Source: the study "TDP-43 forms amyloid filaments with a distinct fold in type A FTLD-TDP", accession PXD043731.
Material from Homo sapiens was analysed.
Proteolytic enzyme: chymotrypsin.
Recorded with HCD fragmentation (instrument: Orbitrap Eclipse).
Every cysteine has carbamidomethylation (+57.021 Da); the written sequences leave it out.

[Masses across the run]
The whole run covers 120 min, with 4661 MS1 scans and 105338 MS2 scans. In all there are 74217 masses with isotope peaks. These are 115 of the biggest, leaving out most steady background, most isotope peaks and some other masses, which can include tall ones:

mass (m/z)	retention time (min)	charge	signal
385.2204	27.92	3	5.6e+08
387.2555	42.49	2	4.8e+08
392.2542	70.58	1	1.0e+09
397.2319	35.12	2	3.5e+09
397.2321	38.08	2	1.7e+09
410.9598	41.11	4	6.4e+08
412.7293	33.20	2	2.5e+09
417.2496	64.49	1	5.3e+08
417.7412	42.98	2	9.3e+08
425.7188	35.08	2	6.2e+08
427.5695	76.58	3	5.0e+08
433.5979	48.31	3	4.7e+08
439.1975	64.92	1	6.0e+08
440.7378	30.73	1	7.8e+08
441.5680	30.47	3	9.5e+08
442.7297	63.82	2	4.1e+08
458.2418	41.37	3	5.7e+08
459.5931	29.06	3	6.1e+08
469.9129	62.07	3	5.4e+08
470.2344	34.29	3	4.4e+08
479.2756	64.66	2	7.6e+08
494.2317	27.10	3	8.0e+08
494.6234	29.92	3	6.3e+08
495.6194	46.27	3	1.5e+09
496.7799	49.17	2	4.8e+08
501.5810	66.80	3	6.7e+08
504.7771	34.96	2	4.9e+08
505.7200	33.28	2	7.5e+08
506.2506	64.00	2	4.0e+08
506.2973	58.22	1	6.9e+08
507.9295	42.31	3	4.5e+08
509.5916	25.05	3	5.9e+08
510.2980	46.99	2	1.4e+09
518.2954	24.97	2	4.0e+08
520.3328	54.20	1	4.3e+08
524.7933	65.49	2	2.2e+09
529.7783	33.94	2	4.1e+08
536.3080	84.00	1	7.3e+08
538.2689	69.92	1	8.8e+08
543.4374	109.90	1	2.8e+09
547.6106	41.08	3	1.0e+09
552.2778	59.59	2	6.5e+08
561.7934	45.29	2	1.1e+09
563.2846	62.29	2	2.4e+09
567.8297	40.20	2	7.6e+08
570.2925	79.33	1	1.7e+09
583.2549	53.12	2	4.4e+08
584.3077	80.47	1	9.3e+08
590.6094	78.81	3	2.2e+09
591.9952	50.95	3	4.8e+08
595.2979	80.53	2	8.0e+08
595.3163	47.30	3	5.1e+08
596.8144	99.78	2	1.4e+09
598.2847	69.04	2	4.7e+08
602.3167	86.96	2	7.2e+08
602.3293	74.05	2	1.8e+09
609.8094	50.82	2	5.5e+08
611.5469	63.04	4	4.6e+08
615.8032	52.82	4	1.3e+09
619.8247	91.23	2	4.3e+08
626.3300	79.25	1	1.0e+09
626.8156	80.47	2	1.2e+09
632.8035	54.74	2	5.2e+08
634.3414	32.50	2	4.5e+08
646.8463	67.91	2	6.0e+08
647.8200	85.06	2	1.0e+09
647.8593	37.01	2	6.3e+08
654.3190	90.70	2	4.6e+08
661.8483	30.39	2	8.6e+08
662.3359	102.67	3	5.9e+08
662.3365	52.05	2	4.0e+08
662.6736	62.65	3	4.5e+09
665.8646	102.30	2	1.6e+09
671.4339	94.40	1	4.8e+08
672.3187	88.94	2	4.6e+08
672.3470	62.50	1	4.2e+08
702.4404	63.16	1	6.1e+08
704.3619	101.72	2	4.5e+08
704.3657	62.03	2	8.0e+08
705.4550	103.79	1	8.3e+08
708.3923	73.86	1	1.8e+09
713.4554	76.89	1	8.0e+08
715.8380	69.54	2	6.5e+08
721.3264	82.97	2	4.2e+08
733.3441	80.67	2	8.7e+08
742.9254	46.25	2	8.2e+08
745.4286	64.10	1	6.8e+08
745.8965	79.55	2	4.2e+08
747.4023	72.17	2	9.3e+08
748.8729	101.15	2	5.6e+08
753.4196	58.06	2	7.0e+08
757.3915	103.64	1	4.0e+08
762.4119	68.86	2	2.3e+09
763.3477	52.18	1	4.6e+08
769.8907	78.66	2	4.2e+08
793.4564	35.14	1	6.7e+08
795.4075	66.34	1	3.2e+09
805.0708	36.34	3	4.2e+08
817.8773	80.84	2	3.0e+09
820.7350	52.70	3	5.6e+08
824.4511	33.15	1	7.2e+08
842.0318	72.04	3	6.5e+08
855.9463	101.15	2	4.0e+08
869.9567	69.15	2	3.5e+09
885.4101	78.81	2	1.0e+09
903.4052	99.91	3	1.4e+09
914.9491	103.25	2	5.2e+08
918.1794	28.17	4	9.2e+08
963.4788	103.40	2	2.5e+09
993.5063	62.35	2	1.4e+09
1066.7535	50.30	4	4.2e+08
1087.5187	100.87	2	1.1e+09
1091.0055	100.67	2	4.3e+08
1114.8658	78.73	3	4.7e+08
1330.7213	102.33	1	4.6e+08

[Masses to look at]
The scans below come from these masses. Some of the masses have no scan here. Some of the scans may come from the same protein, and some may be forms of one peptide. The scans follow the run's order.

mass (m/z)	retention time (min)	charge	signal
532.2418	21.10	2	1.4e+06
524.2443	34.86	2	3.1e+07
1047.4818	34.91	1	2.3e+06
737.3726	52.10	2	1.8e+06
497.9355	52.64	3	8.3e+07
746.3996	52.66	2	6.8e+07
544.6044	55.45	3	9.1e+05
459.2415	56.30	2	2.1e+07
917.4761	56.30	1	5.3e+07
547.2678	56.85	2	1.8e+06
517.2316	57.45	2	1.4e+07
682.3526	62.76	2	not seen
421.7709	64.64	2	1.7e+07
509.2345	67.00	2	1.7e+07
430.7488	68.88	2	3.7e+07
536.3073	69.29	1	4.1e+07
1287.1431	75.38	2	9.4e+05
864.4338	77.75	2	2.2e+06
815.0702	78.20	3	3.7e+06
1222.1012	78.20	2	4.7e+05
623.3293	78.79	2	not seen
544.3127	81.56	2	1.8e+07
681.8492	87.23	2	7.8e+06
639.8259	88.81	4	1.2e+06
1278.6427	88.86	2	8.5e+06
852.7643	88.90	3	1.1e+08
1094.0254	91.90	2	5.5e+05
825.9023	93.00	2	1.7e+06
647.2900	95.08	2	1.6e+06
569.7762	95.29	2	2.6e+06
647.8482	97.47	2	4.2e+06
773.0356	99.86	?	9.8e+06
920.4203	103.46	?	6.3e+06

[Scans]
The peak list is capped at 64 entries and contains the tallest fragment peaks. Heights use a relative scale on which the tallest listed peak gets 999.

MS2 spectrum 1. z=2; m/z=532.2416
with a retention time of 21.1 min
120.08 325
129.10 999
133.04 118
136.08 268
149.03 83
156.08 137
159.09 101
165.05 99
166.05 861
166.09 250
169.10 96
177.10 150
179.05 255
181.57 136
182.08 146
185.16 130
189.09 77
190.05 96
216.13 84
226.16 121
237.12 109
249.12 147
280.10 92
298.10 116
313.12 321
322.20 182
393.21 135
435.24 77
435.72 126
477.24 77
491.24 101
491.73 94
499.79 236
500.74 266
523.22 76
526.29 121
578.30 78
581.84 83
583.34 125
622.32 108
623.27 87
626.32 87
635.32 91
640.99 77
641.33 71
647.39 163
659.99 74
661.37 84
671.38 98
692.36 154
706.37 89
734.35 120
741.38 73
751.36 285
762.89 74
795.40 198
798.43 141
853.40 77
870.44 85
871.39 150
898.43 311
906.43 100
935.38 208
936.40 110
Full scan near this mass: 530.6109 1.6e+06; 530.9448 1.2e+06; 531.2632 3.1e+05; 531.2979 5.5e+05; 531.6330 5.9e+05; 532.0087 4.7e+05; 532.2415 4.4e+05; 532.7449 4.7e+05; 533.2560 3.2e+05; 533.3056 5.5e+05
Proposed peptide: KSKDYEFM[+15.9949]
Confidence: near certain
Close rivals: none
From: Creatine kinase B-type (CKB, P12277)
Peaks accounted for: 166.05: y1 | 313.12: y2 | 935.38: y7 | 216.13: b2 | 622.32: b5 | 751.36: b6 | 898.43: b7 | 249.12: y2-CH4SO | 871.39: y7-CH4SO | 870.44: a7 | 120.08: imm(F) | 136.08: imm(Y)

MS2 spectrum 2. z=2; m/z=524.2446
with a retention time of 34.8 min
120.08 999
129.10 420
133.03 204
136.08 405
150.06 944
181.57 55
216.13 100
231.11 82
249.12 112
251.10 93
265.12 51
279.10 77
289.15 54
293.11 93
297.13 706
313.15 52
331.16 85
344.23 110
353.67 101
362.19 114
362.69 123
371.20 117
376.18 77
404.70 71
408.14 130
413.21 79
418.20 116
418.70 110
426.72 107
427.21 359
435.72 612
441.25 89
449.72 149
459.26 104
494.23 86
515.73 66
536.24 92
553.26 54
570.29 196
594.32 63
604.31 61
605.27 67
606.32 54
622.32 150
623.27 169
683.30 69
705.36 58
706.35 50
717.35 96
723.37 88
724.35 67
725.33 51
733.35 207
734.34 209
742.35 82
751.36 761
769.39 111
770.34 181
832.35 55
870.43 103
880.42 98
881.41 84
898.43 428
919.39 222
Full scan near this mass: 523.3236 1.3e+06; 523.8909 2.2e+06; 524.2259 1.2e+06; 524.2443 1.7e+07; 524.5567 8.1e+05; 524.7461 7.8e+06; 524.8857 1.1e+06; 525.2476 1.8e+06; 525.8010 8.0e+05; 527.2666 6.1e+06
Compared with scan 1, the neutral mass is about 15.99 Da lighter. The peaks in common include scan 1's b2, b5, b6 and b7. Shifted by that mass: scan 1's y1 to 150.06, y2 to 297.13, y7 to 919.39.
Proposed peptide: KSKDYEFM
Confidence: near certain
Close rivals: none
From: Creatine kinase B-type (CKB, P12277)
Peaks accounted for: 150.06: y1 | 297.13: y2 | 832.35: y6 | 919.39: y7 | 216.13: b2 | 344.23: b3 | 459.26: b4 | 622.32: b5 | 751.36: b6 | 376.18: b6++ | 898.43: b7 | 449.72: b7++ | 441.25: b4-H2O | 604.31: b5-H2O | 733.35: b6-H2O | 734.34: b6-NH3 | 880.42: b7-H2O | 881.41: b7-NH3 | 594.32: a5 | 723.37: a6 | 870.43: a7 | 515.73: prec-NH3++ | 251.10: int DY-CO | 265.12: int YE-CO | 279.10: int DY | 293.11: int YE | 313.15: int SKD-H2O | 331.16: int SKD | 408.14: int DYE | 494.23: int SKDY | 536.24: int KDYE | 120.08: imm(F) | 136.08: imm(Y)

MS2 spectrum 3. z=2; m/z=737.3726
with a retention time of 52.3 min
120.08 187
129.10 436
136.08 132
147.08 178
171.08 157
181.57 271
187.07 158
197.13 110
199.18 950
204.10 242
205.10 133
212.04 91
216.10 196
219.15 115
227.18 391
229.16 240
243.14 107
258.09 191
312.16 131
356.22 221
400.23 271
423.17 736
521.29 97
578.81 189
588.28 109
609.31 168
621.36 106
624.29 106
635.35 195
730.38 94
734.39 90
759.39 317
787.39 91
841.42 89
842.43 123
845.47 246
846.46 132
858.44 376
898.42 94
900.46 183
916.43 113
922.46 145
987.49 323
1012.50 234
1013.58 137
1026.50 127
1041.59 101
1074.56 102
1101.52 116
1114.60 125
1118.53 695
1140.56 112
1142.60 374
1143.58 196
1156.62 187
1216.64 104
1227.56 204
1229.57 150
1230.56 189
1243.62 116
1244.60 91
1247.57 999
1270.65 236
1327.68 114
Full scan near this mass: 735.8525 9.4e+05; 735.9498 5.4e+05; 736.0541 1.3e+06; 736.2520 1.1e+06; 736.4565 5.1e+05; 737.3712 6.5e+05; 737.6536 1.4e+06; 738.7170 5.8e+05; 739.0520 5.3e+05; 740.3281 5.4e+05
Proposed peptide: LIEMEQRLEQGQ
Confidence: near certain
Close rivals: none
From: Creatine kinase B-type (CKB, P12277)
Peaks accounted for: 147.08: y1 | 204.10: y2 | 730.38: y6 | 858.44: y7 | 987.49: y8 | 1118.53: y9 | 1247.57: y10 | 624.29: y10++ | 227.18: b2 | 356.22: b3 | 900.46: b7 | 1142.60: b9 | 1270.65: b10 | 1327.68: b11 | 187.07: y2-NH3 | 841.42: y7-NH3 | 1101.52: y9-NH3 | 1229.57: y10-H2O | 1230.56: y10-NH3 | 199.18: a2 | 1114.60: a9 | 243.14: int IE

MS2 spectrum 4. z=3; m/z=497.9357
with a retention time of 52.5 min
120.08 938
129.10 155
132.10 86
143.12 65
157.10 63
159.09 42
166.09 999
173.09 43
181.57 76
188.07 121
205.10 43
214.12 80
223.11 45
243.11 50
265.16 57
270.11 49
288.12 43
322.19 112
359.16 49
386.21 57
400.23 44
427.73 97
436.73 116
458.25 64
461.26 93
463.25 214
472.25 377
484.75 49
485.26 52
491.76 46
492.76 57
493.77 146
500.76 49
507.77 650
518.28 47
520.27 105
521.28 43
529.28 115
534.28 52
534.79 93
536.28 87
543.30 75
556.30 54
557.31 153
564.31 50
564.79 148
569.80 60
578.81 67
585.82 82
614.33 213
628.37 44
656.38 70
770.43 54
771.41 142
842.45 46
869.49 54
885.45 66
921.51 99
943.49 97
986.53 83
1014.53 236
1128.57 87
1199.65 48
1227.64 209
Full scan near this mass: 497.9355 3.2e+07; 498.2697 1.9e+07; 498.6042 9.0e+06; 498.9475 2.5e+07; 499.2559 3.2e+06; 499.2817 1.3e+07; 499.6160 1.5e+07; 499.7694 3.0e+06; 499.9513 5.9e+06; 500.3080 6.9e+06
Proposed peptide: KRGTGGVDTAAVGGVF
Confidence: near certain
Close rivals: none
From: Creatine kinase B-type (CKB, P12277)
Peaks accounted for: 166.09: y1 | 265.16: y2 | 656.38: b7 | 771.41: b8 | 386.21: b8++ | 436.73: b9++ | 943.49: b10 | 472.25: b10++ | 1014.53: b11 | 507.77: b11++ | 585.82: b13++ | 1227.64: b14 | 614.33: b14++ | 427.73: b9-H2O++ | 463.25: b10-H2O++ | 1199.65: a14 | 129.10: int GV-CO | 157.10: int GV | 173.09: int TA | 214.12: int GGV | 270.11: int DTA-H2O | 288.12: int DTA | 359.16: int DTAA | 120.08: imm(F)

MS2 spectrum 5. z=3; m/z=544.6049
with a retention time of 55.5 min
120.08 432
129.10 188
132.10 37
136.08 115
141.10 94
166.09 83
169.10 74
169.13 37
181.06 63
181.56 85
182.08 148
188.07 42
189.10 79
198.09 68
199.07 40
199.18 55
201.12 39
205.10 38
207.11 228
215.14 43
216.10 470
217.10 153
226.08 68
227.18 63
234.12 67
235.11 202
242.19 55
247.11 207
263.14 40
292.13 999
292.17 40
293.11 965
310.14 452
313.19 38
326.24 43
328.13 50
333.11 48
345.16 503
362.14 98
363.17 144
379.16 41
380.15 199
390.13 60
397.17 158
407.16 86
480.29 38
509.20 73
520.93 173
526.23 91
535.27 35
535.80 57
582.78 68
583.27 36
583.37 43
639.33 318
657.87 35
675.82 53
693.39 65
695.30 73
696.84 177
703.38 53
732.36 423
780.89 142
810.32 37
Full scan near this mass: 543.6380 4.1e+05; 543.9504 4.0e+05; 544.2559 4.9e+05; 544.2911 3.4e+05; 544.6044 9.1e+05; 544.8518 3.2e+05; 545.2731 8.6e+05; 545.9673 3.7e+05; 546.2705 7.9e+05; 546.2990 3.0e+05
Proposed peptide: APADLRVVDCSCRL
Confidence: near certain
Close rivals: none
From: Centromere protein V-like protein 1 (CENPVL1, A0A0U1RR11) (or a close relative)
Peaks accounted for: 132.10: y1 | 535.27: y4 | 695.30: y5 | 810.32: y6 | 582.78: y9++ | 639.33: y10++ | 696.84: y11++ | 732.36: y12++ | 780.89: y13++ | 520.93: y13+++ | 169.10: b2 | 141.10: a2

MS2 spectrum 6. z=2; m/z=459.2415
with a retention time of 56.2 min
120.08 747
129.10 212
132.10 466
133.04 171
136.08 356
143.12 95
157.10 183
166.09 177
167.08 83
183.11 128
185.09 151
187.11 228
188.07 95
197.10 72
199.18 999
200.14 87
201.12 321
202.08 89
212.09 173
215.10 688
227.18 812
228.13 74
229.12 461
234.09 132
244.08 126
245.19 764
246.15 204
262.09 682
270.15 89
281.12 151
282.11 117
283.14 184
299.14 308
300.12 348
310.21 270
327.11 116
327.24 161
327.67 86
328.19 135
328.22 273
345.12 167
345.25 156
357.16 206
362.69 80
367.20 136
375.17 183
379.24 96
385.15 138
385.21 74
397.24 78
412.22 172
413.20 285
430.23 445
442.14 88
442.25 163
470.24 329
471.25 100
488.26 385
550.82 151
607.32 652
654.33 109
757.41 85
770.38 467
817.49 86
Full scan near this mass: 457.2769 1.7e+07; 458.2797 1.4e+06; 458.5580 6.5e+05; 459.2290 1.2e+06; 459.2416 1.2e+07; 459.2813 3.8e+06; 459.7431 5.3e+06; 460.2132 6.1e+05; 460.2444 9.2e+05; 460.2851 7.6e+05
Proposed peptide: ILTCPSNL
Confidence: near certain
Close rivals: none
From: Creatine kinase B-type (CKB, P12277) (or a close relative)
Peaks accounted for: 132.10: y1 | 246.15: y2 | 430.23: y4 | 227.18: b2 | 328.22: b3 | 488.26: b4 | 228.13: y2-H2O | 229.12: y2-NH3 | 412.22: y4-H2O | 413.20: y4-NH3 | 310.21: b3-H2O | 470.24: b4-H2O | 654.33: b6-H2O | 199.18: a2 | 281.12: int PSN-H2O | 299.14: int PSN | 327.11: int CPS-H2O | 345.12: int CPS | 357.16: int LTC-H2O | 375.17: int LTC | 133.04: imm(C(cam))

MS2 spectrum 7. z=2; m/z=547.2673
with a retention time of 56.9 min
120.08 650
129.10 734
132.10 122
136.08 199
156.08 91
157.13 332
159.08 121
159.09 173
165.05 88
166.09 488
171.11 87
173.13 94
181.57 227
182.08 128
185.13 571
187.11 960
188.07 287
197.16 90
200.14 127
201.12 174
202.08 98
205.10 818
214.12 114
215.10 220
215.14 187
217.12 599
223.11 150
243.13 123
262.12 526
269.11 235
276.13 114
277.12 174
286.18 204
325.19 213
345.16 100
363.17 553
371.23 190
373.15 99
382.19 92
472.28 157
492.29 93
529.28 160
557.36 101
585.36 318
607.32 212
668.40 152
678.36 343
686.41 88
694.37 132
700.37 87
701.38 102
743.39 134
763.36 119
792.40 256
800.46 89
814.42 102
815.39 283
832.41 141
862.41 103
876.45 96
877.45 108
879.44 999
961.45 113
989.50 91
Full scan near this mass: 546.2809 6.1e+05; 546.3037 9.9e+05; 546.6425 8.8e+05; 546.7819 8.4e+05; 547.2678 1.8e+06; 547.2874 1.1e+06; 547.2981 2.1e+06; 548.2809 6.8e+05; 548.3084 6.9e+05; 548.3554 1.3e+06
Proposed peptide: DVSNADRLGF
Confidence: near certain
Close rivals: none
From: Creatine kinase B-type (CKB, P12277)
Peaks accounted for: 166.09: y1 | 223.11: y2 | 492.29: y4 | 607.32: y5 | 678.36: y6 | 792.40: y7 | 879.44: y8 | 215.10: b2 | 205.10: y2-H2O | 862.41: y8-NH3 | 187.11: a2 | 120.08: imm(F)

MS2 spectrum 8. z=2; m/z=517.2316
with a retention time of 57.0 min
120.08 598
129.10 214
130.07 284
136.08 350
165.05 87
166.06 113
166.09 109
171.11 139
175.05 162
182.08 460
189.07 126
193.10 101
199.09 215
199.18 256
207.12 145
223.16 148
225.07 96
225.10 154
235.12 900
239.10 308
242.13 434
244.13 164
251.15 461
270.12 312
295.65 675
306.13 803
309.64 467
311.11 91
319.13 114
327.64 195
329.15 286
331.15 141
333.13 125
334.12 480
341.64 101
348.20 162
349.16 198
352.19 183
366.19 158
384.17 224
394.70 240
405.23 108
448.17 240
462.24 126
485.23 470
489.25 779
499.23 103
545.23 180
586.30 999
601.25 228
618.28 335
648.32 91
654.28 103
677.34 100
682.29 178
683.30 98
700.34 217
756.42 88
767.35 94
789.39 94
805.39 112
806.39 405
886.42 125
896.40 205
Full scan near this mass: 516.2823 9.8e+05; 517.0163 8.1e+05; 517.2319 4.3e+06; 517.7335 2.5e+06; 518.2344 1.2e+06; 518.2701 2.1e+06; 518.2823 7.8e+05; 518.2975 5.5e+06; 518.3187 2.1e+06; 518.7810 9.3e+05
Proposed peptide: M[+15.9949]WNPHLGY
Confidence: near certain
Close rivals: none
From: Creatine kinase B-type (CKB, P12277)
Peaks accounted for: 182.08: y1 | 239.10: y2 | 352.19: y3 | 489.25: y4 | 586.30: y5 | 700.34: y6 | 886.42: y7 | 334.12: b2 | 448.17: b3 | 341.64: b5++ | 270.12: b2-CH4SO | 384.17: b3-CH4SO | 618.28: b5-CH4SO | 306.13: a2 | 485.23: prec-CH4SO++ | 348.20: int PHL | 349.16: int NPH | 405.23: int PHLG | 462.24: int NPHL | 136.08: imm(Y)

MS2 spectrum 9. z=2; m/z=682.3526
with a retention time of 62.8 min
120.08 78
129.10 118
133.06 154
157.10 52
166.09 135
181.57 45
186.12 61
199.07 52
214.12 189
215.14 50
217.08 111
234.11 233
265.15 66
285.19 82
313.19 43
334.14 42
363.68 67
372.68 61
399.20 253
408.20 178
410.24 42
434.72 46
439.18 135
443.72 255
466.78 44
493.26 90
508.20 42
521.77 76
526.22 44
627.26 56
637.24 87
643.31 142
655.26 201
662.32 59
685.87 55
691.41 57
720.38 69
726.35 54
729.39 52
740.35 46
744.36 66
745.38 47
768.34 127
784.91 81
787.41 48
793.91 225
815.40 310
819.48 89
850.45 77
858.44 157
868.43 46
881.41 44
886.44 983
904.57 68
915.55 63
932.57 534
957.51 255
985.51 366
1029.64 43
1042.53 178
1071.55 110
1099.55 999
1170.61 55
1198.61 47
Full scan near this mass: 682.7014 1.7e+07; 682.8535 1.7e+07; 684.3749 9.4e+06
Relative to scan 4, this peptide measures about 128.09 Da lighter. Recurring here: scan 4's y1 and y2. Shifted by that mass, divided by the ion's charge: that scan's b8 to 643.31 (b7 here), b9++ to 372.68 (b8++ here), b10 to 815.40 (b9 here), b10++ to 408.20 (b9++ here), b11 to 886.44 (b10 here).
Proposed peptide: RGTGGVDTAAVGGVF
Confidence: near certain
Close rivals: none
From: Creatine kinase B-type (CKB, P12277)
Peaks accounted for: 166.09: y1 | 265.15: y2 | 643.31: b7 | 744.36: b8 | 372.68: b8++ | 815.40: b9 | 408.20: b9++ | 886.44: b10 | 443.72: b10++ | 985.51: b11 | 493.26: b11++ | 1042.53: b12 | 521.77: b12++ | 1099.55: b13 | 1198.61: b14 | 726.35: b8-H2O | 363.68: b8-H2O++ | 399.20: b9-H2O++ | 868.43: b10-H2O | 434.72: b10-H2O++ | 858.44: a10 | 957.51: a11 | 1071.55: a13 | 1170.61: a14 | 129.10: int GV-CO | 157.10: int GV | 199.07: int DT-H2O | 214.12: int GGV | 217.08: int DT | 313.19: int VGGV | 120.08: imm(F)

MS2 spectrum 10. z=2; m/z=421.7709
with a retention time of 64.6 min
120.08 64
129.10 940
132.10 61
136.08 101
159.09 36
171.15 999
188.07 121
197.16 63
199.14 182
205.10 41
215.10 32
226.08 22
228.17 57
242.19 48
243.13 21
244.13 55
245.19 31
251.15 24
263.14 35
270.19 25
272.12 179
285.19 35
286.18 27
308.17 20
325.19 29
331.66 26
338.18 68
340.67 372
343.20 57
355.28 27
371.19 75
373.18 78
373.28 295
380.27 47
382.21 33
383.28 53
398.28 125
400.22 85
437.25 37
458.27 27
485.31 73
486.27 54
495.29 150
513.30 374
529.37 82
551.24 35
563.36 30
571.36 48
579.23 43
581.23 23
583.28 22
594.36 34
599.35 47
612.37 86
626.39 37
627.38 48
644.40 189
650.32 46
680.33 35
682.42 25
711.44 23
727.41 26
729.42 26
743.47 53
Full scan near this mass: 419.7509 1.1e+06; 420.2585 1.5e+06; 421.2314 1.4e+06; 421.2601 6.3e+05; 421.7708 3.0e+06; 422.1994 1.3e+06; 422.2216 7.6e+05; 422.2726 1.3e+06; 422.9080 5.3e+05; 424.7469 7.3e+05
Proposed peptide: VVDGVKLL
Confidence: near certain
Close rivals: none
From: Creatine kinase B-type (CKB, P12277)
Peaks accounted for: 132.10: y1 | 245.19: y2 | 373.28: y3 | 529.37: y5 | 644.40: y6 | 743.47: y7 | 199.14: b2 | 371.19: b4 | 711.44: b7 | 626.39: y6-H2O | 171.15: a2 | 343.20: a4 | 272.12: int VDG | 285.19: int GVK | 398.28: int GVKL | 400.22: int DGVK

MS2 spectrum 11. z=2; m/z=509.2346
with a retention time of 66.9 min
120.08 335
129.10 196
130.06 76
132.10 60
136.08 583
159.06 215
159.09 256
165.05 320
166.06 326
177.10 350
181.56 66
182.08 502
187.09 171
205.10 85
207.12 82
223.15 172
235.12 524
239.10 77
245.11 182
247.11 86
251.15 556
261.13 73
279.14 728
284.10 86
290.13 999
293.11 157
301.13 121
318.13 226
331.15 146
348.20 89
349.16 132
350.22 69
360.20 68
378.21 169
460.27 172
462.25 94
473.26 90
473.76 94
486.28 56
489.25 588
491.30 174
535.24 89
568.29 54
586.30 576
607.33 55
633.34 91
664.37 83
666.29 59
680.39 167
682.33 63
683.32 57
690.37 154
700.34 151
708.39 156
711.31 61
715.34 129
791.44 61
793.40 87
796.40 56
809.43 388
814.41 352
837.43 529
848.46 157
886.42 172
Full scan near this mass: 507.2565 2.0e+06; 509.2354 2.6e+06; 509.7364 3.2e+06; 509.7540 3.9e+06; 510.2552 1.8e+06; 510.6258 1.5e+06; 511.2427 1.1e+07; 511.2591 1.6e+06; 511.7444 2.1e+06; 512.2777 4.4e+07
Relative to scan 8, this peptide measures about 15.99 Da lighter. Shared peaks include scan 8's y1, y2, y4, y5, y6 and y7. Moved by the same mass: scan 8's b2 to 318.13.
Proposed peptide: MWNPHLGY
Confidence: near certain
Close rivals: none
From: Creatine kinase B-type (CKB, P12277)
Peaks accounted for: 182.08: y1 | 239.10: y2 | 489.25: y4 | 586.30: y5 | 700.34: y6 | 886.42: y7 | 318.13: b2 | 290.13: a2 | 348.20: int PHL | 349.16: int NPH | 462.25: int NPHL | 535.24: int WNPH | 136.08: imm(Y) | 159.09: imm(W)

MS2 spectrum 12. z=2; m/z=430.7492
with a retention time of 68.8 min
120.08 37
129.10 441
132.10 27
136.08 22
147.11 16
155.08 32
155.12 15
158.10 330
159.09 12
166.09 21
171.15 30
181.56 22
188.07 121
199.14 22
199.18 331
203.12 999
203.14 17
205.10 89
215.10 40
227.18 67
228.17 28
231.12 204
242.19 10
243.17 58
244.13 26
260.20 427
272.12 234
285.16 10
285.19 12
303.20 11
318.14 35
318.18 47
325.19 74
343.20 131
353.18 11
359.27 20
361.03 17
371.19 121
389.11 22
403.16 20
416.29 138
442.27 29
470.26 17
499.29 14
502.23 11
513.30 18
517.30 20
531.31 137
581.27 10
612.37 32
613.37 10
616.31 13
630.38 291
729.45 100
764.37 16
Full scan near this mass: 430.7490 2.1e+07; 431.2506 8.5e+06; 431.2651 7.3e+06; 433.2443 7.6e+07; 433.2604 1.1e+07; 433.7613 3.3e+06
Proposed peptide: MVVDGVKL
Confidence: near certain
Close rivals: none
From: Creatine kinase B-type (CKB, P12277)
Peaks accounted for: 132.10: y1 | 260.20: y2 | 359.27: y3 | 416.29: y4 | 531.31: y5 | 630.38: y6 | 729.45: y7 | 231.12: b2 | 502.23: b5 | 242.19: y2-H2O | 243.17: y2-NH3 | 513.30: y5-H2O | 612.37: y6-H2O | 203.12: a2 | 171.15: int VV-CO | 199.14: int VV | 215.10: int VD | 228.17: int VK | 272.12: int VDG | 285.19: int GVK | 371.19: int VVDG

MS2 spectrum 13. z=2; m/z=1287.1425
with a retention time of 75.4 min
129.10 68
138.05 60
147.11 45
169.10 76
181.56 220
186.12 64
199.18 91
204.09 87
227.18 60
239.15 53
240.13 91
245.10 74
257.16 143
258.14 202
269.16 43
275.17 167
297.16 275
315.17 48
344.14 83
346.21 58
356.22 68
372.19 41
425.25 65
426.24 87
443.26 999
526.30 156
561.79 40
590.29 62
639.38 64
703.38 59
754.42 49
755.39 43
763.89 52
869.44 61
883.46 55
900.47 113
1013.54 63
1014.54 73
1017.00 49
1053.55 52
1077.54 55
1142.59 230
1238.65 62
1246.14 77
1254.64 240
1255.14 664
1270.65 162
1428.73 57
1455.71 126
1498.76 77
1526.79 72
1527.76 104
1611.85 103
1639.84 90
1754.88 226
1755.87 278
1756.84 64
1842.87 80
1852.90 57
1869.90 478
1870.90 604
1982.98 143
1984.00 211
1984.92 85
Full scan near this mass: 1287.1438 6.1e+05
Proposed peptide: LIEMEQRLEQGQAIDDLM[+15.9949]PAQK with an M+1 precursor
Confidence: near certain
Close rivals: none
From: Creatine kinase B-type (CKB, P12277)
Peaks accounted for: 147.11: y1 | 275.17: y2 | 346.21: y3 | 443.26: y4 | 590.29: y5 | 703.38: y6 | 227.18: b2 | 356.22: b3 | 900.47: b7 | 1013.54: b8 | 1142.59: b9 | 1270.65: b10 | 1455.71: b12 | 763.89: b13++ | 1639.84: b14 | 1754.88: b15 | 1869.90: b16 | 1982.98: b17 | 129.10: y1-H2O | 257.16: y2-H2O | 258.14: y2-NH3 | 425.25: y4-H2O | 426.24: y4-NH3 | 526.30: y5-CH4SO | 639.38: y6-CH4SO | 1053.55: y10-CH4SO | 869.44: b15-NH3++ | 1852.90: b16-NH3 | 199.18: a2 | 1611.85: a14 | 1254.64: prec-CH4SO++ | 169.10: int PA | 245.10: int M[+15.9949]P | 297.16: int PAQ | 344.14: int IDD | 1014.54: b8 isotope | 1255.14: prec-CH4SO++ isotope | 1755.87: b15 isotope | 1870.90: b16 isotope | 1984.00: b17 isotope

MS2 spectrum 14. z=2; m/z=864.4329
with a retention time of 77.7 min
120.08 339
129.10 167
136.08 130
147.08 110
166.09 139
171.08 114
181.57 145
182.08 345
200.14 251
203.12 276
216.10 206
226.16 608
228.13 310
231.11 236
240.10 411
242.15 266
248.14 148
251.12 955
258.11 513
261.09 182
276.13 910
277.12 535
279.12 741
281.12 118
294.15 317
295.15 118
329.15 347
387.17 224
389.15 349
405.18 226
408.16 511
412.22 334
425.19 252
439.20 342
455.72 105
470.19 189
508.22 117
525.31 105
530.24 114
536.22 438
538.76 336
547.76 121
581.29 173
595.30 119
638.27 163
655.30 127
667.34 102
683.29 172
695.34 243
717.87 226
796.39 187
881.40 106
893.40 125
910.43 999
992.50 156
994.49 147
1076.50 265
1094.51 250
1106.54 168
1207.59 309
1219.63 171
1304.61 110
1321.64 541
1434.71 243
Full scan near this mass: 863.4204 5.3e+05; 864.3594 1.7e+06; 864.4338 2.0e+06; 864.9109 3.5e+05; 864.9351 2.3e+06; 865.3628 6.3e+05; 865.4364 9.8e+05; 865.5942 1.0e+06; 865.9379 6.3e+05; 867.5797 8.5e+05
Proposed peptide: SGAPKPEENPSLNIQF
Confidence: near certain
Close rivals: none
From: AP-3 complex subunit mu-1 (AP3M1, Q9Y2T2)
Peaks accounted for: 166.09: y1 | 294.15: y2 | 216.10: b3 | 667.34: b7 | 796.39: b8 | 910.43: b9 | 455.72: b9++ | 1094.51: b11 | 547.76: b11++ | 1207.59: b12 | 1321.64: b13 | 1434.71: b14 | 717.87: b14++ | 276.13: y2-H2O | 277.12: y2-NH3 | 893.40: b9-NH3 | 1076.50: b11-H2O | 538.76: b11-H2O++ | 595.30: b12-H2O++ | 1304.61: b13-NH3 | 412.22: int NPSL | 470.19: int PEEN | 525.31: int PSLNI | 581.29: int PKPEE | 695.34: int PKPEEN | 120.08: imm(F)

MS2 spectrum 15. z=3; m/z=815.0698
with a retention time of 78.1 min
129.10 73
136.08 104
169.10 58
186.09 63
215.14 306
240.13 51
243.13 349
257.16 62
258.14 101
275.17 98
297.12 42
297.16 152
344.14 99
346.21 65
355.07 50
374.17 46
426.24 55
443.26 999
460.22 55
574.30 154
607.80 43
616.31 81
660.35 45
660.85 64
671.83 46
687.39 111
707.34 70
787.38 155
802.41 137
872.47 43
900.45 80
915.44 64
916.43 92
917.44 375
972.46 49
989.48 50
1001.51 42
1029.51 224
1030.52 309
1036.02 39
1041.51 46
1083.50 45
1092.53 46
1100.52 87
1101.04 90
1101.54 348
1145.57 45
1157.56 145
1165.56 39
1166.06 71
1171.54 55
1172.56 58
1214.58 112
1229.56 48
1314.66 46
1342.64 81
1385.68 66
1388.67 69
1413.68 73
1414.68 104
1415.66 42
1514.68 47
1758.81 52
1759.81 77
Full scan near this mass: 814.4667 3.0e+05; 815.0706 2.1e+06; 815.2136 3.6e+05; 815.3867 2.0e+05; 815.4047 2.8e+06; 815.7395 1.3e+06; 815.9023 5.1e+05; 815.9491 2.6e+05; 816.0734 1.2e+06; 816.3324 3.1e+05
Proposed peptide: IEMEQRLEQGQAIDDLMPAQK
Confidence: near certain
Close rivals: none
From: Creatine kinase B-type (CKB, P12277)
Peaks accounted for: 275.17: y2 | 346.21: y3 | 443.26: y4 | 574.30: y5 | 687.39: y6 | 802.41: y7 | 917.44: y8 | 1030.52: y9 | 1101.04: y19++ | 1165.56: y20++ | 243.13: b2 | 374.17: b3 | 787.38: b6 | 900.45: b7 | 1029.51: b8 | 1157.56: b9 | 1214.58: b10 | 607.80: b10++ | 1342.64: b11 | 671.83: b11++ | 1413.68: b12 | 707.34: b12++ | 129.10: y1-H2O | 257.16: y2-H2O | 258.14: y2-NH3 | 426.24: y4-NH3 | 1092.53: y19-NH3++ | 215.14: a2 | 872.47: a7 | 1001.51: a8 | 1314.66: a11 | 1385.68: a12 | 169.10: int PA | 186.09: int QG | 297.16: int PAQ | 344.14: int IDD | 1166.06: y20++ isotope | 1414.68: b12 isotope

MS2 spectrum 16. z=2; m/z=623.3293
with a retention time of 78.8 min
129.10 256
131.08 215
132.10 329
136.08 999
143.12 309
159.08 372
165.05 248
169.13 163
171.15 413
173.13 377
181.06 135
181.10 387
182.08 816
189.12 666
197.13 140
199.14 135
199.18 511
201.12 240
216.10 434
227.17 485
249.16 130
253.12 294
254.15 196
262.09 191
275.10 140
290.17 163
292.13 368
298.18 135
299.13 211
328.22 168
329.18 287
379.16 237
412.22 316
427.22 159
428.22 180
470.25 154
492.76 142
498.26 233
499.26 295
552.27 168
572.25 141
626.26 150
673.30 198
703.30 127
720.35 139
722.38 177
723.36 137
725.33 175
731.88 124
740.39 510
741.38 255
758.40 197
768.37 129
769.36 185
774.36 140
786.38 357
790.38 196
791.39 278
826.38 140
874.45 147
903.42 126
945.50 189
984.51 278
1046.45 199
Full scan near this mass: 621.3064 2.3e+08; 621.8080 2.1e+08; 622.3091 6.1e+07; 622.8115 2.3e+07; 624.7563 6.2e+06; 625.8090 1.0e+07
Compared with scan 6, the neutral mass is about 328.18 Da heavier. The peaks in common include that scan's b2, b3 and y1. Shifted by that mass: scan 6's y4 to 758.40 (y8 here).
Proposed peptide: ILTCPSNLGTGL
Confidence: near certain
Close rivals: none
From: Creatine kinase B-type (CKB, P12277) (or a close relative)
Peaks accounted for: 132.10: y1 | 189.12: y2 | 290.17: y3 | 758.40: y8 | 227.17: b2 | 328.22: b3 | 786.38: b7 | 329.18: y4-H2O | 740.39: y8-H2O | 741.38: y8-NH3 | 470.25: b4-H2O | 768.37: b7-H2O | 769.36: b7-NH3 | 199.18: a2 | 216.10: int GTG | 299.13: int PSN | 412.22: int PSNL

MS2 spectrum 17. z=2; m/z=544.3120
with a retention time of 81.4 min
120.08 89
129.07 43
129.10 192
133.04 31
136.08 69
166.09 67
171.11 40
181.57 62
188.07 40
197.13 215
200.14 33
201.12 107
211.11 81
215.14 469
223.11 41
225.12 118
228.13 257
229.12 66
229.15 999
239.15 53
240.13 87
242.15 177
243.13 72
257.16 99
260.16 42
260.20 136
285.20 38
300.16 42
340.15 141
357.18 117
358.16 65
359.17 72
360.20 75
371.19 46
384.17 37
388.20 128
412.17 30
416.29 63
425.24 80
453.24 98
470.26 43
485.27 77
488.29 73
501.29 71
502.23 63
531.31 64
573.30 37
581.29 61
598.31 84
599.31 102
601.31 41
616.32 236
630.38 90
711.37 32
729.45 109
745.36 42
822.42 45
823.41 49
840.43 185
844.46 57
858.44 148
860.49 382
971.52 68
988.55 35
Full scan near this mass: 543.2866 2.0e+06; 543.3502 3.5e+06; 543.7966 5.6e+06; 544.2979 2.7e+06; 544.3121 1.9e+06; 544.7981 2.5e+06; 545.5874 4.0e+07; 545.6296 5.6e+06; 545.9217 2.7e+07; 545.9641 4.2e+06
Against scan 12, this peptide measures about 227.13 Da heavier. Recurring here: scan 12's y2, y4, y5, y6 and y7.
Proposed peptide: VQMVVDGVKL
Confidence: near certain
Close rivals: none
From: Creatine kinase B-type (CKB, P12277)
Peaks accounted for: 260.20: y2 | 416.29: y4 | 531.31: y5 | 630.38: y6 | 729.45: y7 | 860.49: y8 | 988.55: y9 | 228.13: b2 | 359.17: b3 | 971.52: y9-NH3 | 211.11: b2-NH3 | 200.14: a2 | 371.19: int VVDG

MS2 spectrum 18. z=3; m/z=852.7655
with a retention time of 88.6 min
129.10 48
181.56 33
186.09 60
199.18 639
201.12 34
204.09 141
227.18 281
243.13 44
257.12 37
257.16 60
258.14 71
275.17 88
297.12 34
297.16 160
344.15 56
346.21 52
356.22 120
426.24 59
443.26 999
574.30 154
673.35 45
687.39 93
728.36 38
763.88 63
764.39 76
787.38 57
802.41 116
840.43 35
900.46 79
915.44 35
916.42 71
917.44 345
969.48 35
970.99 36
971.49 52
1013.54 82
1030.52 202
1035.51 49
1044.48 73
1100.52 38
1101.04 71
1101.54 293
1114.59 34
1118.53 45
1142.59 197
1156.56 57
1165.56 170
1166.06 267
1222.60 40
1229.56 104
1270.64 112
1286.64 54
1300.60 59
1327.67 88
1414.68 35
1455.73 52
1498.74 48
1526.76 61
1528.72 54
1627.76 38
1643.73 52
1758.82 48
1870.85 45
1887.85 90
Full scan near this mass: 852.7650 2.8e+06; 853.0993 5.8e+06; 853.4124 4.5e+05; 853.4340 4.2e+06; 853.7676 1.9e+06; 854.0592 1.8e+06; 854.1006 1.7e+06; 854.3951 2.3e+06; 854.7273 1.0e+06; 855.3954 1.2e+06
Relative to scan 15, the neutral mass is about 113.09 Da heavier. Shared peaks include scan 15's y4, y5, y6, y7, y8, y9, y19++ and y20++. Shifted by that mass: scan 15's b2 to 356.22 (b3 here), b6 to 900.46 (b7 here), b7 to 1013.54 (b8 here), b8 to 1142.59 (b9 here), b9 to 1270.64 (b10 here).
Proposed peptide: LIEMEQRLEQGQAIDDLMPAQK
Confidence: near certain
Close rivals: none
From: Creatine kinase B-type (CKB, P12277)
Peaks accounted for: 275.17: y2 | 346.21: y3 | 443.26: y4 | 574.30: y5 | 687.39: y6 | 802.41: y7 | 917.44: y8 | 1030.52: y9 | 1286.64: y12 | 1414.68: y13 | 970.99: y17++ | 1035.51: y18++ | 1101.04: y19++ | 1165.56: y20++ | 227.18: b2 | 356.22: b3 | 900.46: b7 | 1013.54: b8 | 1142.59: b9 | 1270.64: b10 | 1327.67: b11 | 1455.73: b12 | 728.36: b12++ | 1526.76: b13 | 763.88: b13++ | 129.10: y1-H2O | 257.16: y2-H2O | 258.14: y2-NH3 | 426.24: y4-NH3 | 1156.56: y20-H2O++ | 199.18: a2 | 1114.59: a9 | 186.09: int QG | 243.13: int IE | 257.12: int GQA | 297.16: int PAQ | 344.15: int IDD | 764.39: b13++ isotope | 971.49: y17++ isotope | 1166.06: y20++ isotope

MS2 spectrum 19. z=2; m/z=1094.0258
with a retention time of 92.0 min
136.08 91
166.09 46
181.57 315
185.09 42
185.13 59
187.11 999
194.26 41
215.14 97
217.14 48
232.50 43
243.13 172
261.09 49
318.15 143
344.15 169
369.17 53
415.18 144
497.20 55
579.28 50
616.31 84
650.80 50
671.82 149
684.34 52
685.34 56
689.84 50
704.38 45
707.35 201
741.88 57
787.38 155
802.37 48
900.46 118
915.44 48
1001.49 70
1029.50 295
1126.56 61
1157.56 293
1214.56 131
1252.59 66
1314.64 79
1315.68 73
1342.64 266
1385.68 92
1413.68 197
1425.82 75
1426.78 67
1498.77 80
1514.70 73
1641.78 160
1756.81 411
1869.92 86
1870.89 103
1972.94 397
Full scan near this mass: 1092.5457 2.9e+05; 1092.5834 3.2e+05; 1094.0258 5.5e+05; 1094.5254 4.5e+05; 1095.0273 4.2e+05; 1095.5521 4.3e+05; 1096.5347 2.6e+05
Relative to scan 15, the neutral mass is about 256.15 Da lighter. Recurring here: scan 15's b7, b8, b9, b10, b11, b11++, b12 and b12++. Shifted by that mass: that scan's y4 to 187.11 (y2 here), y5 to 318.15 (y3 here).
Proposed peptide: IEMEQRLEQGQAIDDLMPA
Confidence: near certain
Close rivals: none
From: Creatine kinase B-type (CKB, P12277)
Peaks accounted for: 187.11: y2 | 318.15: y3 | 243.13: b2 | 787.38: b6 | 900.46: b7 | 1029.50: b8 | 1157.56: b9 | 579.28: b9++ | 1214.56: b10 | 1342.64: b11 | 671.82: b11++ | 1413.68: b12 | 707.35: b12++ | 1641.78: b14 | 1756.81: b15 | 1869.92: b16 | 215.14: a2 | 1314.64: a11 | 1385.68: a12 | 185.13: int AI | 261.09: int EM | 344.15: int IDD | 415.18: int AIDD

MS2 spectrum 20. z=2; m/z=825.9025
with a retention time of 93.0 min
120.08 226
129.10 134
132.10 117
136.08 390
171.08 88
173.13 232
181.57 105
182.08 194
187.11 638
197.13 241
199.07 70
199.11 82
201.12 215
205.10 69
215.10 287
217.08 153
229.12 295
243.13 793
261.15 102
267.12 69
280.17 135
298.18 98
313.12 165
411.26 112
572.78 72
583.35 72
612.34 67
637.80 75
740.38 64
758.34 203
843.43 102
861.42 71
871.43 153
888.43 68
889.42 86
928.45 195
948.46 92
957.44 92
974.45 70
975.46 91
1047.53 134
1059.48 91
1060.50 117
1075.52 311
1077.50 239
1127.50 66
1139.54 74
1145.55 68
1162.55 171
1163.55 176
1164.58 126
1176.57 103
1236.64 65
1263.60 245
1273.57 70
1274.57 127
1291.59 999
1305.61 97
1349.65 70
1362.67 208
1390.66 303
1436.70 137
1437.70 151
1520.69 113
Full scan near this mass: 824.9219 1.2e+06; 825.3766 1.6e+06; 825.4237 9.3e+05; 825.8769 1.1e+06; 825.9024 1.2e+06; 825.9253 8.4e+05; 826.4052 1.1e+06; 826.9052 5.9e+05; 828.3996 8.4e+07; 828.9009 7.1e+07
Relative to scan 7, the neutral mass is about 557.27 Da heavier. Recurring here: that scan's b2. Shifted by that mass: scan 7's y5 to 1164.58 (y10 here), y8 to 1436.70 (y13 here).
Proposed peptide: DVSNADRLGFSEVEL
Confidence: near certain
Close rivals: none
From: Creatine kinase B-type (CKB, P12277)
Peaks accounted for: 132.10: y1 | 261.15: y2 | 1164.58: y10 | 1436.70: y13 | 215.10: b2 | 758.34: b7 | 871.43: b8 | 928.45: b9 | 1075.52: b10 | 1162.55: b11 | 1291.59: b12 | 1390.66: b13 | 243.13: y2-H2O | 572.78: b11-H2O++ | 1273.57: b12-H2O | 1274.57: b12-NH3 | 187.11: a2 | 843.43: a8 | 1047.53: a10 | 1263.60: a12 | 1362.67: a13 | 199.07: int SE-H2O | 201.12: int EV-CO | 205.10: int GF | 217.08: int SE | 229.12: int EV | 120.08: imm(F) | 1163.55: b11 isotope | 1437.70: y13 isotope

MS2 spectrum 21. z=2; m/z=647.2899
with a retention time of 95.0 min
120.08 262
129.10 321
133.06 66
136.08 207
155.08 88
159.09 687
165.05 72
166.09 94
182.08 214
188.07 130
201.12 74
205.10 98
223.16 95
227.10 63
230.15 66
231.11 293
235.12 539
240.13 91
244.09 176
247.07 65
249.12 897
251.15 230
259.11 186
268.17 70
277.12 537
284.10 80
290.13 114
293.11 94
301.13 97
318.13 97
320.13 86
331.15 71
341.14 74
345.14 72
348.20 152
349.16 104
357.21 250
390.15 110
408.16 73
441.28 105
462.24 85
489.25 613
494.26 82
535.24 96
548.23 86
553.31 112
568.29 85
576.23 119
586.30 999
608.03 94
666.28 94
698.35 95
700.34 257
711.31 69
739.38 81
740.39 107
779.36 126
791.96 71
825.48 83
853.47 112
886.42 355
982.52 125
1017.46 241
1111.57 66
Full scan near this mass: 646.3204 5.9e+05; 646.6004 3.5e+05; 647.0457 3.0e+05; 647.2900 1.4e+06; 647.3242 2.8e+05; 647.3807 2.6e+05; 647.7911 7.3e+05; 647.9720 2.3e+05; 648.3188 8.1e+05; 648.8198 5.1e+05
Relative to scan 11, the neutral mass is about 276.11 Da heavier. Shared peaks include scan 11's y1, y4, y5, y6 and y7.
Proposed peptide: EFMWNPHLGY
Confidence: near certain
Close rivals: none
From: Creatine kinase B-type (CKB, P12277)
Peaks accounted for: 182.08: y1 | 489.25: y4 | 586.30: y5 | 700.34: y6 | 886.42: y7 | 1017.46: y8 | 277.12: b2 | 408.16: b3 | 259.11: b2-H2O | 390.15: b3-H2O | 576.23: b4-H2O | 249.12: a2 | 223.16: int HL-CO | 235.12: int PH | 251.15: int HL | 290.13: int MW-CO | 301.13: int WN | 318.13: int MW | 348.20: int PHL | 349.16: int NPH | 462.24: int NPHL | 535.24: int WNPH | 120.08: imm(F) | 136.08: imm(Y) | 159.09: imm(W)

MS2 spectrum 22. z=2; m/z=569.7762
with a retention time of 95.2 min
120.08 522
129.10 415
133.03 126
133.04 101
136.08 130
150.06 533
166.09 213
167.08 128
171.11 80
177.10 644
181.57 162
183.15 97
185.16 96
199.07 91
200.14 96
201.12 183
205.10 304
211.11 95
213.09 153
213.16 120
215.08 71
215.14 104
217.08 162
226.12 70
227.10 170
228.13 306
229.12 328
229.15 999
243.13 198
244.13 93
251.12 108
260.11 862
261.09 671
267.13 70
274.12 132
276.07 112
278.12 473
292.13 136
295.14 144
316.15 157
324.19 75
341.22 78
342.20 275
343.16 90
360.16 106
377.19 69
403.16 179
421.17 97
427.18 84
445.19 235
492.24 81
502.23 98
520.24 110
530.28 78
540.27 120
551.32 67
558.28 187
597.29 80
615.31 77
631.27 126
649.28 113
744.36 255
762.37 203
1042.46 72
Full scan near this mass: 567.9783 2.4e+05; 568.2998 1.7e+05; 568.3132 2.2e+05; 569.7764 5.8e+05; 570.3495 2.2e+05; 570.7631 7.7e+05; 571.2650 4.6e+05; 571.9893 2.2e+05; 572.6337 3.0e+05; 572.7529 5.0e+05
Proposed peptide: GFSEVELVQM
Confidence: near certain
Close rivals: none
From: Creatine kinase B-type (CKB, P12277)
Peaks accounted for: 150.06: y1 | 278.12: y2 | 377.19: y3 | 205.10: b2 | 292.13: b3 | 421.17: b4 | 520.24: b5 | 649.28: b6 | 762.37: b7 | 260.11: y2-H2O | 261.09: y2-NH3 | 360.16: y3-NH3 | 274.12: b3-H2O | 403.16: b4-H2O | 502.23: b5-H2O | 631.27: b6-H2O | 744.36: b7-H2O | 177.10: a2 | 492.24: a5 | 316.15: int SEV | 324.19: int VEL-H2O | 341.22: int LVQ | 342.20: int VEL | 445.19: int SEVE | 120.08: imm(F)

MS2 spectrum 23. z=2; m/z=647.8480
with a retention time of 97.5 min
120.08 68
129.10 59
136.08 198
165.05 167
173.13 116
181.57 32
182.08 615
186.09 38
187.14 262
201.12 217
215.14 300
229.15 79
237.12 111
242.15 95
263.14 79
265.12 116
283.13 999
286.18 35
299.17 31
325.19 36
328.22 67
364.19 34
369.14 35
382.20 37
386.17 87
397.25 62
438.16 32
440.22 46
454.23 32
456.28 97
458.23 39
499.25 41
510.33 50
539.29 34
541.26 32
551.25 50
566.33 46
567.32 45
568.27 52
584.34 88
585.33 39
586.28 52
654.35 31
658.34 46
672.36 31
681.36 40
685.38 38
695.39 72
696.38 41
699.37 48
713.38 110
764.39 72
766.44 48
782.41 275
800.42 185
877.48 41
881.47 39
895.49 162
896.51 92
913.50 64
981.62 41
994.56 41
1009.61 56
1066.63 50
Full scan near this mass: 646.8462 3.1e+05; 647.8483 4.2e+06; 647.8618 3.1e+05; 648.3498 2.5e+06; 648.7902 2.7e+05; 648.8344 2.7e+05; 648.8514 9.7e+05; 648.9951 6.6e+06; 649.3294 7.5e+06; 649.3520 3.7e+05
Proposed peptide: TLLQGAESIVTY
Confidence: near certain
Close rivals: none
From: Centromere protein V-like protein 1 (CENPVL1, A0A0U1RR11) (or a close relative)
Peaks accounted for: 182.08: y1 | 283.13: y2 | 382.20: y3 | 215.14: b2 | 328.22: b3 | 456.28: b4 | 584.34: b6 | 713.38: b7 | 800.42: b8 | 913.50: b9 | 265.12: y2-H2O | 364.19: y3-H2O | 566.33: b6-H2O | 567.32: b6-NH3 | 895.49: b9-H2O | 994.56: b10-H2O | 187.14: a2 | 173.13: int SI-CO | 186.09: int QG | 201.12: int SI | 242.15: int LQ | 299.17: int LQG | 386.17: int QGAE | 136.08: imm(Y)

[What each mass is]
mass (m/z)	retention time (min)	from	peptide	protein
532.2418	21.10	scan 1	KSKDYEFM[+15.9949]	CKB
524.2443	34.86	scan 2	KSKDYEFM	CKB
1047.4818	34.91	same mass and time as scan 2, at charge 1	KSKDYEFM	CKB
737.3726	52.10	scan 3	LIEMEQRLEQGQ	CKB
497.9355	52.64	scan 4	KRGTGGVDTAAVGGVF	CKB
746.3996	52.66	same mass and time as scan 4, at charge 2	KRGTGGVDTAAVGGVF	CKB
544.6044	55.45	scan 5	APADLRVVDCSCRL	CENPVL1 (or a close relative)
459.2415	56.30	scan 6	ILTCPSNL	CKB (or a close relative)
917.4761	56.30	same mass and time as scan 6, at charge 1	ILTCPSNL	CKB (or a close relative)
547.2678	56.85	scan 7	DVSNADRLGF	CKB
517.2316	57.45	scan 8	M[+15.9949]WNPHLGY	CKB
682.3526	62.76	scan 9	RGTGGVDTAAVGGVF	CKB
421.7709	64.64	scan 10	VVDGVKLL	CKB
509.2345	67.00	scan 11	MWNPHLGY	CKB
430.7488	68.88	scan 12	MVVDGVKL	CKB
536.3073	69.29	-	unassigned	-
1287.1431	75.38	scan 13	LIEMEQRLEQGQAIDDLM[+15.9949]PAQK with an M+1 precursor	CKB
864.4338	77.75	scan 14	SGAPKPEENPSLNIQF	AP3M1
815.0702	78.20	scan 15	IEMEQRLEQGQAIDDLMPAQK	CKB
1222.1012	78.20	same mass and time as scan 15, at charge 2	IEMEQRLEQGQAIDDLMPAQK	CKB
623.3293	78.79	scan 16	ILTCPSNLGTGL	CKB (or a close relative)
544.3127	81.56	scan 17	VQMVVDGVKL	CKB
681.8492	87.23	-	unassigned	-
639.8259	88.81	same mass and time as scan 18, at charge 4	LIEMEQRLEQGQAIDDLMPAQK	CKB
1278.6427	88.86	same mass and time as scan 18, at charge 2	LIEMEQRLEQGQAIDDLMPAQK	CKB
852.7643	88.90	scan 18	LIEMEQRLEQGQAIDDLMPAQK	CKB
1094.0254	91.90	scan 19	IEMEQRLEQGQAIDDLMPA	CKB
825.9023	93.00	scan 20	DVSNADRLGFSEVEL	CKB
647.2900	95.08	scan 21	EFMWNPHLGY	CKB
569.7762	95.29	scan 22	GFSEVELVQM	CKB
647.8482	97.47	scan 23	TLLQGAESIVTY	CENPVL1 (or a close relative)
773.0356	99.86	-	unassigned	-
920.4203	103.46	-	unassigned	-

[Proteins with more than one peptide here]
- Scans 1, 2, 3, 4, 6, 7, 8, 9, 10, 11, 12, 13, 15, 16, 17, 18, 19, 20, 21 and 22: 17 peptides of Creatine kinase B-type (CKB, P12277). These scans cover residues 265-291 and 319-381 of its 381 residues. 2 of the peptides could also come from a close relative.
- Scans 5 and 23: 2 peptides of Centromere protein V-like protein 1 (CENPVL1, A0A0U1RR11). These scans cover residues 148-161 and 178-189 of its 272 residues. Each could also come from a close relative.